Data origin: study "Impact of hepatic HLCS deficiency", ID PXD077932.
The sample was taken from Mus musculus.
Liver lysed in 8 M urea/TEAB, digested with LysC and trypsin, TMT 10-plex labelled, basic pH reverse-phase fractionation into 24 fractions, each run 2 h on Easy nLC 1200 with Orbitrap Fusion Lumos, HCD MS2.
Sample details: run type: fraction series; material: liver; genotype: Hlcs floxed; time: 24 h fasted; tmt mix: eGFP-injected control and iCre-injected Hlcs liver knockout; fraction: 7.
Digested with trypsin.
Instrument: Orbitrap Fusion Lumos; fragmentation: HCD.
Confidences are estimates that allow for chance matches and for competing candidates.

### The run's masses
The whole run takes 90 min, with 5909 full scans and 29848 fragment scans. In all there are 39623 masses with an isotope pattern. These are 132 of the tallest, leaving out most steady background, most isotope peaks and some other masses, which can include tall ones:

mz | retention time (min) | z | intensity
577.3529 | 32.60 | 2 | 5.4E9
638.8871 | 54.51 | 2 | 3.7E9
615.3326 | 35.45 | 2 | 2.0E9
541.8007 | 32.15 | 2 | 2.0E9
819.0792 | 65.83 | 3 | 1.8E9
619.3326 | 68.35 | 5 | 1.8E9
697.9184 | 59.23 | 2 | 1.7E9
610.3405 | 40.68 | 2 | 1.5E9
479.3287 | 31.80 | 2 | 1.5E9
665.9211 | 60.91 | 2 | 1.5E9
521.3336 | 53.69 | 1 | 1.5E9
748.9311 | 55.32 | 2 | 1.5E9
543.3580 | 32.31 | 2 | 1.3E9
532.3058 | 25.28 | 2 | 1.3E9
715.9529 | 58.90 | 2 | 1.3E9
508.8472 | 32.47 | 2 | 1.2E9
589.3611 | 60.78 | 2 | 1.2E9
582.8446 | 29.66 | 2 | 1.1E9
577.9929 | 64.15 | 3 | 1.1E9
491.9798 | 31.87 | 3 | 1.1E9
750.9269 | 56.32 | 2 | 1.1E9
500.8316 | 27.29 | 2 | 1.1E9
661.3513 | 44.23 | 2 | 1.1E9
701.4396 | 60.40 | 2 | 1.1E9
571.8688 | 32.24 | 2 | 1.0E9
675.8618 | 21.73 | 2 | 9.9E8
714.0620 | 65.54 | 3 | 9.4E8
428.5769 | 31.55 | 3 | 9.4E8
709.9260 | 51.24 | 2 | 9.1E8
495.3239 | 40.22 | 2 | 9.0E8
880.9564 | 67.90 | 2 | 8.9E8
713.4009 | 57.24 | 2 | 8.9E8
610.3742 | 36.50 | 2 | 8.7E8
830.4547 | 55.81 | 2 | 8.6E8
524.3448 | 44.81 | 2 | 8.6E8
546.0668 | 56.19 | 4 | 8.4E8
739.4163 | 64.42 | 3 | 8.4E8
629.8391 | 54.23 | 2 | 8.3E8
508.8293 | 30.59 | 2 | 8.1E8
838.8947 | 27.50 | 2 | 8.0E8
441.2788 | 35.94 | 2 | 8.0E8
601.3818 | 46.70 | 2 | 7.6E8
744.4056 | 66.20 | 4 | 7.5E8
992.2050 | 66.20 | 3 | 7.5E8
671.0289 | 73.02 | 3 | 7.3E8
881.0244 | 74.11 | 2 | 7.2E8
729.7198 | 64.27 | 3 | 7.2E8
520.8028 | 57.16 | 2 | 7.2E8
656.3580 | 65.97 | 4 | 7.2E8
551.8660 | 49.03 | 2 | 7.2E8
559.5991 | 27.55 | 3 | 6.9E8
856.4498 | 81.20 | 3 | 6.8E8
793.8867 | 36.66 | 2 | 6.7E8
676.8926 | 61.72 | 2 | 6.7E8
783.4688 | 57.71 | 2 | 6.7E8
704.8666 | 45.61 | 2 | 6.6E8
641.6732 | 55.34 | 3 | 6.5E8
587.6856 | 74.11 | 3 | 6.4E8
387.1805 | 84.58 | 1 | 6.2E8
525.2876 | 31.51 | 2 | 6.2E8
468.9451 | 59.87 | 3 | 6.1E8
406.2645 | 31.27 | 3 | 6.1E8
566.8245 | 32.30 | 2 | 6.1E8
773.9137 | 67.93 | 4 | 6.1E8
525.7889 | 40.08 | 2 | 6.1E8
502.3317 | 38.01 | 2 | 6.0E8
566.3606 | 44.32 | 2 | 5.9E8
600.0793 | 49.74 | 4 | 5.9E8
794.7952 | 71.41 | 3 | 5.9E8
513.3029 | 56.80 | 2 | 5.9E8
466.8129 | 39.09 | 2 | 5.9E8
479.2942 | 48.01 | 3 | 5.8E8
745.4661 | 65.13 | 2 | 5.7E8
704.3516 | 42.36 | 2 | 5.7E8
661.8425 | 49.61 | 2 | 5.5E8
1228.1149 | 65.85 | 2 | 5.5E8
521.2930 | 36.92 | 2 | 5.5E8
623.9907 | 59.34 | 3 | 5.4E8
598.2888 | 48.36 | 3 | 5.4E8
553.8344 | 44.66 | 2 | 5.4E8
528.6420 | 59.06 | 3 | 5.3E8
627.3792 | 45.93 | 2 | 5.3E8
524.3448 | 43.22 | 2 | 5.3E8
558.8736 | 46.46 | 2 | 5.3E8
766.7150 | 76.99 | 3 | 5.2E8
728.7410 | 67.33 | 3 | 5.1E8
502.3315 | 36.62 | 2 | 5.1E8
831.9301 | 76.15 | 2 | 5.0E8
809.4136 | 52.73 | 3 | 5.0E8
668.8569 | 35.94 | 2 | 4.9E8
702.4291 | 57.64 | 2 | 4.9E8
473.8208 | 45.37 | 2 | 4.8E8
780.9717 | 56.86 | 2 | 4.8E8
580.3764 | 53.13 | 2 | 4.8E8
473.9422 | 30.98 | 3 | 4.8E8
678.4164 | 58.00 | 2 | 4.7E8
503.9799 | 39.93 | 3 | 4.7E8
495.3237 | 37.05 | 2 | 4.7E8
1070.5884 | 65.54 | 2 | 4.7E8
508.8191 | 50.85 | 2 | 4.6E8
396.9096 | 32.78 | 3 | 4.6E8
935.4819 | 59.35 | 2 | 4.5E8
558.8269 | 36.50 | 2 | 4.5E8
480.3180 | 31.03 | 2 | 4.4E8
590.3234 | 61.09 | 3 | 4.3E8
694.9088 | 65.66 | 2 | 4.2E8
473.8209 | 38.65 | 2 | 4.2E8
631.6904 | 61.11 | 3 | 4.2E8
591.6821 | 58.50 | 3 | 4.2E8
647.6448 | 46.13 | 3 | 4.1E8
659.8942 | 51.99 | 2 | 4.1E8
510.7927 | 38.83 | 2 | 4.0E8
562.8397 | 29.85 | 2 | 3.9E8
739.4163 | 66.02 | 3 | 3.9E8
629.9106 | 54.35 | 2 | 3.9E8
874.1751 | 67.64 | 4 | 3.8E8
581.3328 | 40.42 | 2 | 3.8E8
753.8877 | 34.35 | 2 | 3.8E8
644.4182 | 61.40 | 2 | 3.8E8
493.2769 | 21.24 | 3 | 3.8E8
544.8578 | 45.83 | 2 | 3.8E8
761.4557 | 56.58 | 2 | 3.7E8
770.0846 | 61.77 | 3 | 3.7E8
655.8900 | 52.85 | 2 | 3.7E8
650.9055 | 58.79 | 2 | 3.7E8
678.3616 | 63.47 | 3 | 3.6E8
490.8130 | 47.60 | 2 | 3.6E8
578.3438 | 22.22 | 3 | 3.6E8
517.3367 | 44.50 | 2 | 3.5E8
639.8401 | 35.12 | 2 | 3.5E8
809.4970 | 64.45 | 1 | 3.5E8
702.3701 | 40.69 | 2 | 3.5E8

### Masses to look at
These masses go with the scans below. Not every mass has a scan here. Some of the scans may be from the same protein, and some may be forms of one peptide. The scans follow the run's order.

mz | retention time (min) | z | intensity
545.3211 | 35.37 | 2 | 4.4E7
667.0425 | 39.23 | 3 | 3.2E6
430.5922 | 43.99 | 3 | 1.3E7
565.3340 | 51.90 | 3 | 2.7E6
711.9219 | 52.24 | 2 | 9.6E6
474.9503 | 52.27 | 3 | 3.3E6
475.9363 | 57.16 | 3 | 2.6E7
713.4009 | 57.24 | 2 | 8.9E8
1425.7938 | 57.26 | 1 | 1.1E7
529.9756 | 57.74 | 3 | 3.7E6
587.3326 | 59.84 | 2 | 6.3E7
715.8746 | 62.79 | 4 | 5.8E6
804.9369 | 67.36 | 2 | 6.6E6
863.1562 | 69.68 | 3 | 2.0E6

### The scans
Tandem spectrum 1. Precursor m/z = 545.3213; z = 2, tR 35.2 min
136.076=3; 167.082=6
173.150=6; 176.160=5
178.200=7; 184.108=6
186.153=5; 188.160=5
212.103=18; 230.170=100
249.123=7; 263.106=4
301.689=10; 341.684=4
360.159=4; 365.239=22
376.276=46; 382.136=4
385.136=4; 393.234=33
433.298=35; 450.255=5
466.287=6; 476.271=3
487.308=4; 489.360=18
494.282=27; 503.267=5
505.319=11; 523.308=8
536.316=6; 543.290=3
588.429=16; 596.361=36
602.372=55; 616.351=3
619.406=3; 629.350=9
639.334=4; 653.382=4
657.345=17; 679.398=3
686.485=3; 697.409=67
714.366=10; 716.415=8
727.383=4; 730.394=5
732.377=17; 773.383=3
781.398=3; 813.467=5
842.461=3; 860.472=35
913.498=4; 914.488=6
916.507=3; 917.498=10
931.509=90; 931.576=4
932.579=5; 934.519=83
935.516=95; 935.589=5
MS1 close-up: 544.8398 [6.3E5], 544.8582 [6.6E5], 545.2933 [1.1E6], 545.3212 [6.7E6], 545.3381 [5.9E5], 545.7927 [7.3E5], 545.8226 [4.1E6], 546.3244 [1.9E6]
Fragment matches:
- y1 +K(+229.16), 376.28
- y2 +I, 489.36
- y3 +V, 588.43
- b7, 714.37
- b4-H2O, 385.14
- prec-H2O++, 536.32
- whole tag, 230.17
Putative peptide: EGTDVVIK(+229.16) (35%)

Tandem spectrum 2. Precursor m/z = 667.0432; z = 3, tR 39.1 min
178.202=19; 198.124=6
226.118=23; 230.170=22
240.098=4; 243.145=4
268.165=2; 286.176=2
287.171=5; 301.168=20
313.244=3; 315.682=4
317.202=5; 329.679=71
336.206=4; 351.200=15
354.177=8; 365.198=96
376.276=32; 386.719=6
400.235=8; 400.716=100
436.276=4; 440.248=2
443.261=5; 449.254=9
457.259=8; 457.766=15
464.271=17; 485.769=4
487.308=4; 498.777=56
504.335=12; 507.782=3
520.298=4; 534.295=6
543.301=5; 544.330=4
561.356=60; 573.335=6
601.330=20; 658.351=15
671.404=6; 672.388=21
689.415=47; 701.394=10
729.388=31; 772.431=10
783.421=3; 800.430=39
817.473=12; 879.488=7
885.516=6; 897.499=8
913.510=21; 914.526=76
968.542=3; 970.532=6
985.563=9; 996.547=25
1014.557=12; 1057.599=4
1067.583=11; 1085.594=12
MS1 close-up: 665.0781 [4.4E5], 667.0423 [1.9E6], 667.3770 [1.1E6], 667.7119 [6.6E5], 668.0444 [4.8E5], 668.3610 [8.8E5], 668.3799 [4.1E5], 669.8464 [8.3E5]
Fragment matches:
- y1 +K(+229.16), 376.28
- y2 +Q, 504.34
- y3 +G, 561.36
- y4 +Q, 689.42
- y5 +Q, 817.47
- y6 +P, 914.53
- y6++, 457.77
- y7 +A, 985.56
- b1 +(+229.16)-S, 317.20
- b2 +F, 464.27
- b3 +H, 601.33
- b3++, 301.17
- b4 +G, 658.35
- b4++, 329.68
- b5 +A, 729.39
- b5++, 365.20
- b6 +A, 800.43
- b6++, 400.72
- b7 +L, 913.51
- b7++, 457.26
- b8 +T, 1014.56
- b8++, 507.78
- b9 +A, 1085.59
- b9++, 543.30
- y2-NH3, 487.31
- y3-NH3, 544.33
- y4-H2O, 671.40
- y4-NH3, 672.39
- y6-NH3, 897.50
- y6-NH3++, 449.25
- y7-NH3, 968.54
- b8-H2O, 996.55
- b8-H2O++, 498.78
- b9-H2O, 1067.58
- b9-H2O++, 534.30
- a2, 436.28
- a3, 573.34
- a5, 701.39
- a6, 772.43
- a7, 885.52
- a9, 1057.60
- internal PQ-CO, 198.12
- internal PQ, 226.12
- internal ALT-H2O, 268.17
- internal ALT, 286.18
- internal PQQ, 354.18
- whole tag, 230.17
Putative peptide: (+229.16)-SFHGAALTAPQQGQK(+229.16) (99%)

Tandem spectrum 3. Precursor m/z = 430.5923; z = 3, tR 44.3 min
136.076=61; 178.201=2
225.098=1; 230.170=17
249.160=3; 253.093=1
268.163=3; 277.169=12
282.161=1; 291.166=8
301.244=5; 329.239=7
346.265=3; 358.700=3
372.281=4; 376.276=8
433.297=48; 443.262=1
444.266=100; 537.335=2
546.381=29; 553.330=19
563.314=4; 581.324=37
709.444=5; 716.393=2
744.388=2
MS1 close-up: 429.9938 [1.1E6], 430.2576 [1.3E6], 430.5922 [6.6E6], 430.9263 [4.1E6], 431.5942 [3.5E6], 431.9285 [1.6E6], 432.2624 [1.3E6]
Fragment matches:
- y1 +K(+229.16), 376.28
- y2 +G, 433.30
- y3 +L, 546.38
- y4 +Y, 709.44
- b1 +(+229.16)-V, 329.24
- b2 +D, 444.27
- b3 +H, 581.32
- b3++, 291.17
- b4 +Y, 744.39
- b3-H2O, 563.31
- b3-H2O++, 282.16
- a1, 301.24
- a3, 553.33
- a4, 716.39
- internal DH-CO, 225.10
- internal DH, 253.09
- imm Y, 136.08
- whole tag, 230.17
Putative peptide: (+229.16)-VDHYLGK(+229.16) (99%)

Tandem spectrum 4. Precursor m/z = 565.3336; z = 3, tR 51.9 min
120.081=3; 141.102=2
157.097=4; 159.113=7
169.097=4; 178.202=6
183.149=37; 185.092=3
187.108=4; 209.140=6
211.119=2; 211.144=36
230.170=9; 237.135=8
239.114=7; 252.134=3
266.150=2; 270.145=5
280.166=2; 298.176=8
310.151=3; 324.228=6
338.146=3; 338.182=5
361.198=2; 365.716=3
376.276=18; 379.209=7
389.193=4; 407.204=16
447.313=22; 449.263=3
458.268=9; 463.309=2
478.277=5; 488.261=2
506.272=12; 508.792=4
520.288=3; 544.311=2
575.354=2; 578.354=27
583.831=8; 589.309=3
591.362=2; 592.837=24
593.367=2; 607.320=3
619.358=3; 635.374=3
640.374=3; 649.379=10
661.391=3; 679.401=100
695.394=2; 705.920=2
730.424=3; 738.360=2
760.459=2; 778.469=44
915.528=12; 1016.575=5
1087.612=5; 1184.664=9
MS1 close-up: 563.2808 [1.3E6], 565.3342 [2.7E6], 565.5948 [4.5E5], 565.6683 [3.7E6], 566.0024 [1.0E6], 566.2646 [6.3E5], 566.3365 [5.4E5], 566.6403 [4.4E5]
Fragment matches:
- y1 +K(+229.16), 376.28
- y2 +A, 447.31
- y3 +M, 578.35
- y4 +T, 679.40
- y5 +V, 778.47
- y6 +H, 915.53
- y6++, 458.27
- y7 +T, 1016.58
- y7++, 508.79
- y8 +A, 1087.61
- y8++, 544.31
- y9 +P, 1184.66
- y9++, 592.84
- y10++ +L, 649.38
- y11++ +L, 705.92
- b2 +VS, 187.11
- y4-H2O, 661.39
- y5-H2O, 760.46
- y6-H2O++, 449.26
- y9-H2O++, 583.83
- y10-H2O++, 640.37
- b2-H2O, 169.10
- b3-H2O, 266.15
- a2, 159.11
- internal SP-CO, 157.10
- internal PL-CO, 183.15
- internal SP, 185.09
- internal HV-CO, 209.14
- internal TH-CO, 211.12
- internal PL, 211.14
- internal HV, 237.14
- internal TH, 239.11
- internal PAT-H2O, 252.13
- internal PAT, 270.15
- internal SPL-H2O, 280.17
- internal SPL, 298.18
- internal ATH, 310.15
- internal PLL, 324.23
- internal THV, 338.18
- internal PATH, 407.20
- internal PATHV, 506.27
- internal PLLPAT, 593.37
- internal PATHVT, 607.32
- whole tag, 230.17
Putative peptide: VSPLLPATHVTMAK(+229.16) (99%)

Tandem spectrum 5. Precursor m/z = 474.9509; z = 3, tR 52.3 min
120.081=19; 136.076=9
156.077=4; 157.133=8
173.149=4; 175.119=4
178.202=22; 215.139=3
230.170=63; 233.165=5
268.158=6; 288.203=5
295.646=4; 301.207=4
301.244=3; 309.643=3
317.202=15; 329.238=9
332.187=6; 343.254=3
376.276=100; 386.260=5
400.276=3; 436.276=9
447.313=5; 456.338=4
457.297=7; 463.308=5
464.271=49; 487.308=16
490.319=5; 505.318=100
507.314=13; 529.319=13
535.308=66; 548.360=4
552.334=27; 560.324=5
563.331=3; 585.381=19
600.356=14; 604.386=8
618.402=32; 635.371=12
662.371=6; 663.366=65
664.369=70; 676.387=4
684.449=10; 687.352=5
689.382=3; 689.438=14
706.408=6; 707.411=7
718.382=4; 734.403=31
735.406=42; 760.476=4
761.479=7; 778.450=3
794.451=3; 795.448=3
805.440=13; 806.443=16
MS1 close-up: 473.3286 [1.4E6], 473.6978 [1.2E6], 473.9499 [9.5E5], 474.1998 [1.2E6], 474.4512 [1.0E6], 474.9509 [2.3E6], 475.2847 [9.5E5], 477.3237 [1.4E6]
Fragment matches:
- y1 +K(+229.16), 376.28
- y2 +E, 505.32
- y3 +I, 618.40
- y4 +A, 689.44
- y5 +A, 760.48
- b1 +(+229.16)-S, 317.20
- b2 +F, 464.27
- b3 +A, 535.31
- b4 +Q, 663.37
- b5 +A, 734.40
- b6 +A, 805.44
- y2-H2O, 487.31
- a2, 436.28
- a3, 507.31
- a4, 635.37
- a5, 706.41
- imm F, 120.08
- whole tag, 230.17
Putative peptide: (+229.16)-SFAQAAIEK(+229.16) (99%)

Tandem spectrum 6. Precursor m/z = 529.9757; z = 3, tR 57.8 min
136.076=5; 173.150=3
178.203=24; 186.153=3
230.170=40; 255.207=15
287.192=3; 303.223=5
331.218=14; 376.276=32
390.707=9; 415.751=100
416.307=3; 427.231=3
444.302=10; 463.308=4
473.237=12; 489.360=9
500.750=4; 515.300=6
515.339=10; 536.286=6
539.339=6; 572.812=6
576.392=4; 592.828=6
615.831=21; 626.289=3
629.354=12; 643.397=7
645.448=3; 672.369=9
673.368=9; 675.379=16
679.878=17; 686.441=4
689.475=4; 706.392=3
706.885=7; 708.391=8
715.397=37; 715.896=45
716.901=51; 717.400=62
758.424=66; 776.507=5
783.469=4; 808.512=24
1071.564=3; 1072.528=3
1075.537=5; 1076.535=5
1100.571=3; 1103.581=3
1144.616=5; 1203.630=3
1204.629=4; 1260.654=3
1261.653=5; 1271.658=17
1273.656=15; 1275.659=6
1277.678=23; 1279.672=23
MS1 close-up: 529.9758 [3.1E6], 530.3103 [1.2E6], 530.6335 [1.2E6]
Fragment matches:
- y1 +K(+229.16), 376.28
- y2 +L, 489.36
- y4 +GV, 645.45
- y5 +Y, 808.51
- y8 +AQD(+21.98), 1144.62
- y8++, 572.81
- y9++ +I, 629.35
- b1 +(+229.16)-T, 331.22
- b2 +I, 444.30
- b3 +A, 515.34
- b4 +Q, 643.40
- a1, 303.22
- a2, 416.31
- imm Y, 136.08
- whole tag, 230.17
Putative peptide: (+229.16)-TIAQDYGVLK(+229.16), carrying a sodium ion in place of a proton (+21.982 Da) at an undetermined site (90%)

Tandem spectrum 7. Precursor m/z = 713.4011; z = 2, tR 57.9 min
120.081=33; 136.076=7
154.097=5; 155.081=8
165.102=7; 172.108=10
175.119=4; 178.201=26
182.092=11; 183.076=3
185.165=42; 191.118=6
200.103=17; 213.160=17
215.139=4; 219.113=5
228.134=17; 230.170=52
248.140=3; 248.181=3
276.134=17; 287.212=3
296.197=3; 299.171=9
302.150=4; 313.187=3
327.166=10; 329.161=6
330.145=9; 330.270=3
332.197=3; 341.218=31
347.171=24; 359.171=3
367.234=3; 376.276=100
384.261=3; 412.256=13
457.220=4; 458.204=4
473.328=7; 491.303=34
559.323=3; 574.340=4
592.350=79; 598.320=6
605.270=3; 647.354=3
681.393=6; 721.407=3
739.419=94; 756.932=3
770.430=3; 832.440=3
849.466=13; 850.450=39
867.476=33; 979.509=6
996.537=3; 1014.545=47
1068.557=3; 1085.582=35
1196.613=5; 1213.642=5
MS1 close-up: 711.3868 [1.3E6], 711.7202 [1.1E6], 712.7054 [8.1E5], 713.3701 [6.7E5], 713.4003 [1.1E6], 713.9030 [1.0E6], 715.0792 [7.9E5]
Fragment matches:
- y1 +K(+229.16), 376.28
- y2 +D, 491.30
- y3 +T, 592.35
- y4 +F, 739.42
- y5 +Q, 867.48
- y6 +F, 1014.55
- y7 +A, 1085.58
- y8 +Q, 1213.64
- b2 +LV, 213.16
- b3 +Q, 341.22
- b4 +A, 412.26
- b5 +F, 559.32
- y3-H2O, 574.34
- y4-H2O, 721.41
- y5-H2O, 849.47
- y5-NH3, 850.45
- y6-H2O, 996.54
- y7-NH3, 1068.56
- y8-NH3, 1196.61
- y8-H2O++, 598.32
- a2, 185.17
- a4, 384.26
- internal QA-CO, 172.11
- internal AF-CO, 191.12
- internal QA, 200.10
- internal AF, 219.11
- internal VQ, 228.13
- internal FQ-CO, 248.14
- internal FQ, 276.13
- internal VQA, 299.17
- internal QAF, 347.17
- imm F, 120.08
- whole tag, 230.17
Putative peptide: LVQAFQFTDK(+229.16) (99%)

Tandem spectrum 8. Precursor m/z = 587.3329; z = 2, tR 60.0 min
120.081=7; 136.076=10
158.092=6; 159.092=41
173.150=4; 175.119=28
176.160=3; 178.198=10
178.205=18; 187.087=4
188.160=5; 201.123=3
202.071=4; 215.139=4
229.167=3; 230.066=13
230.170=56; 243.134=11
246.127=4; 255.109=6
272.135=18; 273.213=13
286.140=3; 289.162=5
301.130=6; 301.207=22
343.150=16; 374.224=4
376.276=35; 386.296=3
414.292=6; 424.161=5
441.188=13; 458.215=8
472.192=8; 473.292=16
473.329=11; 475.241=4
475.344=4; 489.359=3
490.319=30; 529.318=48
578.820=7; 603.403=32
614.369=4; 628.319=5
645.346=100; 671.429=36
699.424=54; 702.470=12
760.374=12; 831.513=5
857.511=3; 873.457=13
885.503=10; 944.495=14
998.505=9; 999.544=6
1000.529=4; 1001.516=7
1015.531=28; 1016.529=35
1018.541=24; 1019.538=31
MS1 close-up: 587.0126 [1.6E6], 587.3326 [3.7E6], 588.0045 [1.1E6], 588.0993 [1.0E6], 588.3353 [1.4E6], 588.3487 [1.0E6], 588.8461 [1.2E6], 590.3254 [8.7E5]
Fragment matches:
- y1 +R, 175.12
- y2 +N, 289.16
- y3 +W, 475.24
- y5 +GL, 645.35
- y6 +D, 760.37
- y7 +L, 873.46
- b1 +(+229.16)-A, 301.21
- b2 +L, 414.29
- b3 +D, 529.32
- b5 +GL, 699.42
- b6 +W, 885.50
- b7 +N, 999.54
- y1-NH3, 158.09
- y2-NH3, 272.14
- y3-NH3, 458.22
- y5-NH3, 628.32
- a1, 273.21
- a2, 386.30
- a5, 671.43
- a6, 857.51
- prec-NH3++, 578.82
- internal LDG, 286.14
- internal WN, 301.13
- imm W, 159.09
- whole tag, 230.17
Putative peptide: (+229.16)-ALDGLWNR (99%)

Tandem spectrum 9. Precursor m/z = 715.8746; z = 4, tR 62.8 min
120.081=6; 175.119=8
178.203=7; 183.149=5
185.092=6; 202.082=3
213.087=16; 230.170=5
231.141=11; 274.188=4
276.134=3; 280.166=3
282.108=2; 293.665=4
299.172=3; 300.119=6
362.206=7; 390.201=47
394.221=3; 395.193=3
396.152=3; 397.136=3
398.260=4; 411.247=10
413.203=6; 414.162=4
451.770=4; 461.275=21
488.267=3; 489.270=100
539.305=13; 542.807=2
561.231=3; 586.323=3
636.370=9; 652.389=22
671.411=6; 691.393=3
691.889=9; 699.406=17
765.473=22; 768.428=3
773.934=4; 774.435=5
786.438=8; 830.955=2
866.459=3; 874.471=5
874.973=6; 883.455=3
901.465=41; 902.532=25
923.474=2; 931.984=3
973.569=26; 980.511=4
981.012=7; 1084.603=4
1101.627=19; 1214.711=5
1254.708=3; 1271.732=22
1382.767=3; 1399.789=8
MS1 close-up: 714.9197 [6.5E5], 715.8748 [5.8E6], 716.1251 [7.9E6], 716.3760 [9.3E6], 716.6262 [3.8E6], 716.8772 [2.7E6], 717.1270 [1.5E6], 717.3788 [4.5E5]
Fragment matches:
- y1 +R, 175.12
- y2 +V, 274.19
- y3 +H, 411.25
- y4 +Q, 539.31
- y5 +L, 652.39
- y6 +L, 765.47
- y7 +H, 902.53
- y7++, 451.77
- y8 +A, 973.57
- y9 +Q, 1101.63
- y10 +L, 1214.71
- y11 +G, 1271.73
- y11++, 636.37
- y12 +Q, 1399.79
- y13++ +F, 773.93
- y14++ +N, 830.96
- y15++ +S, 874.47
- y16++ +D, 931.98
- y17++ +P, 980.51
- b1 +(+229.16)-C(+57.02), 390.20
- b2 +V, 489.27
- b3 +P, 586.32
- b4 +L, 699.41
- b5 +S, 786.44
- b6 +D, 901.47
- y3-NH3, 394.22
- y9-NH3, 1084.60
- y9-NH3++, 542.81
- y11-NH3, 1254.71
- y12-NH3, 1382.77
- y12-NH3++, 691.89
- y16-NH3++, 923.47
- b5-H2O, 768.43
- b6-H2O, 883.46
- a1, 362.21
- a2, 461.28
- a4, 671.41
- internal DP-CO, 185.09
- internal SN, 202.08
- internal DP, 213.09
- internal FQ, 276.13
- internal SDP-H2O, 282.11
- internal QGL, 299.17
- internal SDP, 300.12
- internal PLSD, 413.20
- internal PDSN, 414.16
- internal PDSNF, 561.23
- imm F, 120.08
- whole tag, 230.17
- y13++ iso1, 774.44
- y15++ iso1, 874.97
- y17++ iso1, 981.01
Putative peptide: (+229.16)-C(+57.02)VPLSDPDSNFQGLQAHLLQHVR (99%)

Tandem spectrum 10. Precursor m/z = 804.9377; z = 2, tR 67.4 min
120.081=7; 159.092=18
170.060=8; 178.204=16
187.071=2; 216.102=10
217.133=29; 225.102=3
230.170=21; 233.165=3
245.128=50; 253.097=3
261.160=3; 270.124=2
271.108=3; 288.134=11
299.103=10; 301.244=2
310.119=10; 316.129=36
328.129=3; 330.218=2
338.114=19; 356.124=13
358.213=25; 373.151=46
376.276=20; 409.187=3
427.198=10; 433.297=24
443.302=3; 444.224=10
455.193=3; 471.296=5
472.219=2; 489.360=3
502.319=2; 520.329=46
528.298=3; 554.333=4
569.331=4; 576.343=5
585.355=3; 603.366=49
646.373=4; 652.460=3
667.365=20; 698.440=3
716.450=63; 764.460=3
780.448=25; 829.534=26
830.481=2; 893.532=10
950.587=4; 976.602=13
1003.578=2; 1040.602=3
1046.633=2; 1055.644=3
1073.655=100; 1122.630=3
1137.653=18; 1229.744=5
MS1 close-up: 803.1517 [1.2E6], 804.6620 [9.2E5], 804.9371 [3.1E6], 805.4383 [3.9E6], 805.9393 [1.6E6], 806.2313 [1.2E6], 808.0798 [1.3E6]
Fragment matches:
- y1 +K(+229.16), 376.28
- y2 +G, 433.30
- y3 +S, 520.33
- y4 +M(+15.99), 667.37
- y5 +L, 780.45
- y6 +I, 893.53
- y7 +F, 1040.60
- y8 +P, 1137.65
- y8++, 569.33
- b2 +WE, 316.13
- b3 +G, 373.15
- b4 +V, 472.22
- y3-H2O, 502.32
- y4-CH4SO, 603.37
- y5-CH4SO, 716.45
- y6-CH4SO, 829.53
- y7-CH4SO, 976.60
- y8-CH4SO, 1073.66
- y10-CH4SO, 1229.74
- a2, 288.13
- a4, 444.22
- internal PFI, 358.21
- internal PFIL, 471.30
- imm F, 120.08
- imm W, 159.09
- whole tag, 230.17
Putative peptide: WEGVPFILM(+15.99)SGK(+229.16) (99%)

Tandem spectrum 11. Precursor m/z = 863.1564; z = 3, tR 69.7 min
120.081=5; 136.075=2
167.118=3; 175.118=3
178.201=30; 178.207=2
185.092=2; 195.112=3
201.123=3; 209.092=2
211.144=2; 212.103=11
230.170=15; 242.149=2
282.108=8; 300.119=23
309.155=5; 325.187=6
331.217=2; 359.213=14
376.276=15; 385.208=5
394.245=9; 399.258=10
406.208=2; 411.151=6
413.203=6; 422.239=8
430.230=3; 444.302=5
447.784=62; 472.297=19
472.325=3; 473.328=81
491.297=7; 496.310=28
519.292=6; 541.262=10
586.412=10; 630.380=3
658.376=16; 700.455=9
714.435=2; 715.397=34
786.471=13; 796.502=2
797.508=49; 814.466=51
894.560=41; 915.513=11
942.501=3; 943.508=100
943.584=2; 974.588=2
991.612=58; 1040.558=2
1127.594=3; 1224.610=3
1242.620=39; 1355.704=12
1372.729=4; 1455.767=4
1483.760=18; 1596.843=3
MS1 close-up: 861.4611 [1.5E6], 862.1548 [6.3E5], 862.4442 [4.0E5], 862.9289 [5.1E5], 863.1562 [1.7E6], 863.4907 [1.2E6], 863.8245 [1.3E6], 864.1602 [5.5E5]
Fragment matches:
- y1 +K(+229.16), 376.28
- y2 +P, 473.33
- y3 +L, 586.41
- y4 +N, 700.46
- y5 +P, 797.51
- y5++, 399.26
- y6 +P, 894.56
- y6++, 447.78
- y7 +P, 991.61
- y7++, 496.31
- b1 +(+229.16)-E, 359.21
- b2 +I, 472.30
- b3 +W, 658.38
- b4 +G, 715.40
- b5 +V, 814.47
- b6 +E, 943.51
- b7 +P, 1040.56
- b8 +S, 1127.59
- b9 +D, 1242.62
- b10 +L, 1355.70
- b11 +Q, 1483.76
- b12 +I, 1596.84
- y7-NH3, 974.59
- b9-H2O, 1224.61
- a1, 331.22
- a2, 444.30
- a3, 630.38
- a5, 786.47
- a6, 915.51
- a11, 1455.77
- internal PP-CO, 167.12
- internal PS, 185.09
- internal PP, 195.11
- internal IP, 211.14
- internal PN, 212.10
- internal LQ, 242.15
- internal PSD-H2O, 282.11
- internal PSD, 300.12
- internal PPN, 309.16
- internal PNL, 325.19
- internal PPPN, 406.21
- internal VEPS, 413.20
- internal PPNL, 422.24
- internal PPPNL, 519.29
- internal PSDLQ, 541.26
- whole tag, 230.17
Putative peptide: (+229.16)-EIWGVEPSDLQIPPPNLPK(+229.16) (99%)

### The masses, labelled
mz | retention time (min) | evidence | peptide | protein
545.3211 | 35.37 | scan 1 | EGTDVVIK(+229.16) (only a guess) | Iars2, if the peptide is right
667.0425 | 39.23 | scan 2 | (+229.16)-SFHGAALTAPQQGQK(+229.16) | H6pd
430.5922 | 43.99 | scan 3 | (+229.16)-VDHYLGK(+229.16) | H6pd
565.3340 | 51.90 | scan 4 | VSPLLPATHVTMAK(+229.16) | Iars2
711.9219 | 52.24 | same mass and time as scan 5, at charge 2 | (+229.16)-SFAQAAIEK(+229.16) | Iars2
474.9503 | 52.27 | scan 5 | (+229.16)-SFAQAAIEK(+229.16) | Iars2
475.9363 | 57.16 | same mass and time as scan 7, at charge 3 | LVQAFQFTDK(+229.16) | Prdx1
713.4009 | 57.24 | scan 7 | LVQAFQFTDK(+229.16) | Prdx1
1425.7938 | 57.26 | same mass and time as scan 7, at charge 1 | LVQAFQFTDK(+229.16) | Prdx1
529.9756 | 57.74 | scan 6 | (+229.16)-TIAQDYGVLK(+229.16) with a sodium ion in place of a proton (+21.982 Da) (unlocalised) | Prdx1
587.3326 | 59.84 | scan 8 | (+229.16)-ALDGLWNR | H6pd
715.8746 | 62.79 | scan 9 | (+229.16)-C(+57.02)VPLSDPDSNFQGLQAHLLQHVR | H6pd
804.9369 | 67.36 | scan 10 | WEGVPFILM(+15.99)SGK(+229.16) | H6pd
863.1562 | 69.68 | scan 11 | (+229.16)-EIWGVEPSDLQIPPPNLPK(+229.16) | Pygb

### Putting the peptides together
- Scans 2, 3, 8, 9 and 10: 5 peptides of GDH/6PGL endoplasmic bifunctional protein (H6pd, Q8CFX1). These scans cover residues 58-72, 199-205, 221-228, 346-357 and 621-643 of its 789 residues.
- Scans 4 and 5: 2 peptides of Isoleucine--tRNA ligase, mitochondrial (Iars2, Q8BIJ6). These scans cover residues 186-194 and 373-386 of its 1012 residues. Scan 1 may belong here too.
- Scans 6 and 7: 2 peptides of Peroxiredoxin-1 (Prdx1, P35700). These scans cover residues 111-120 and 159-168 of its 199 residues.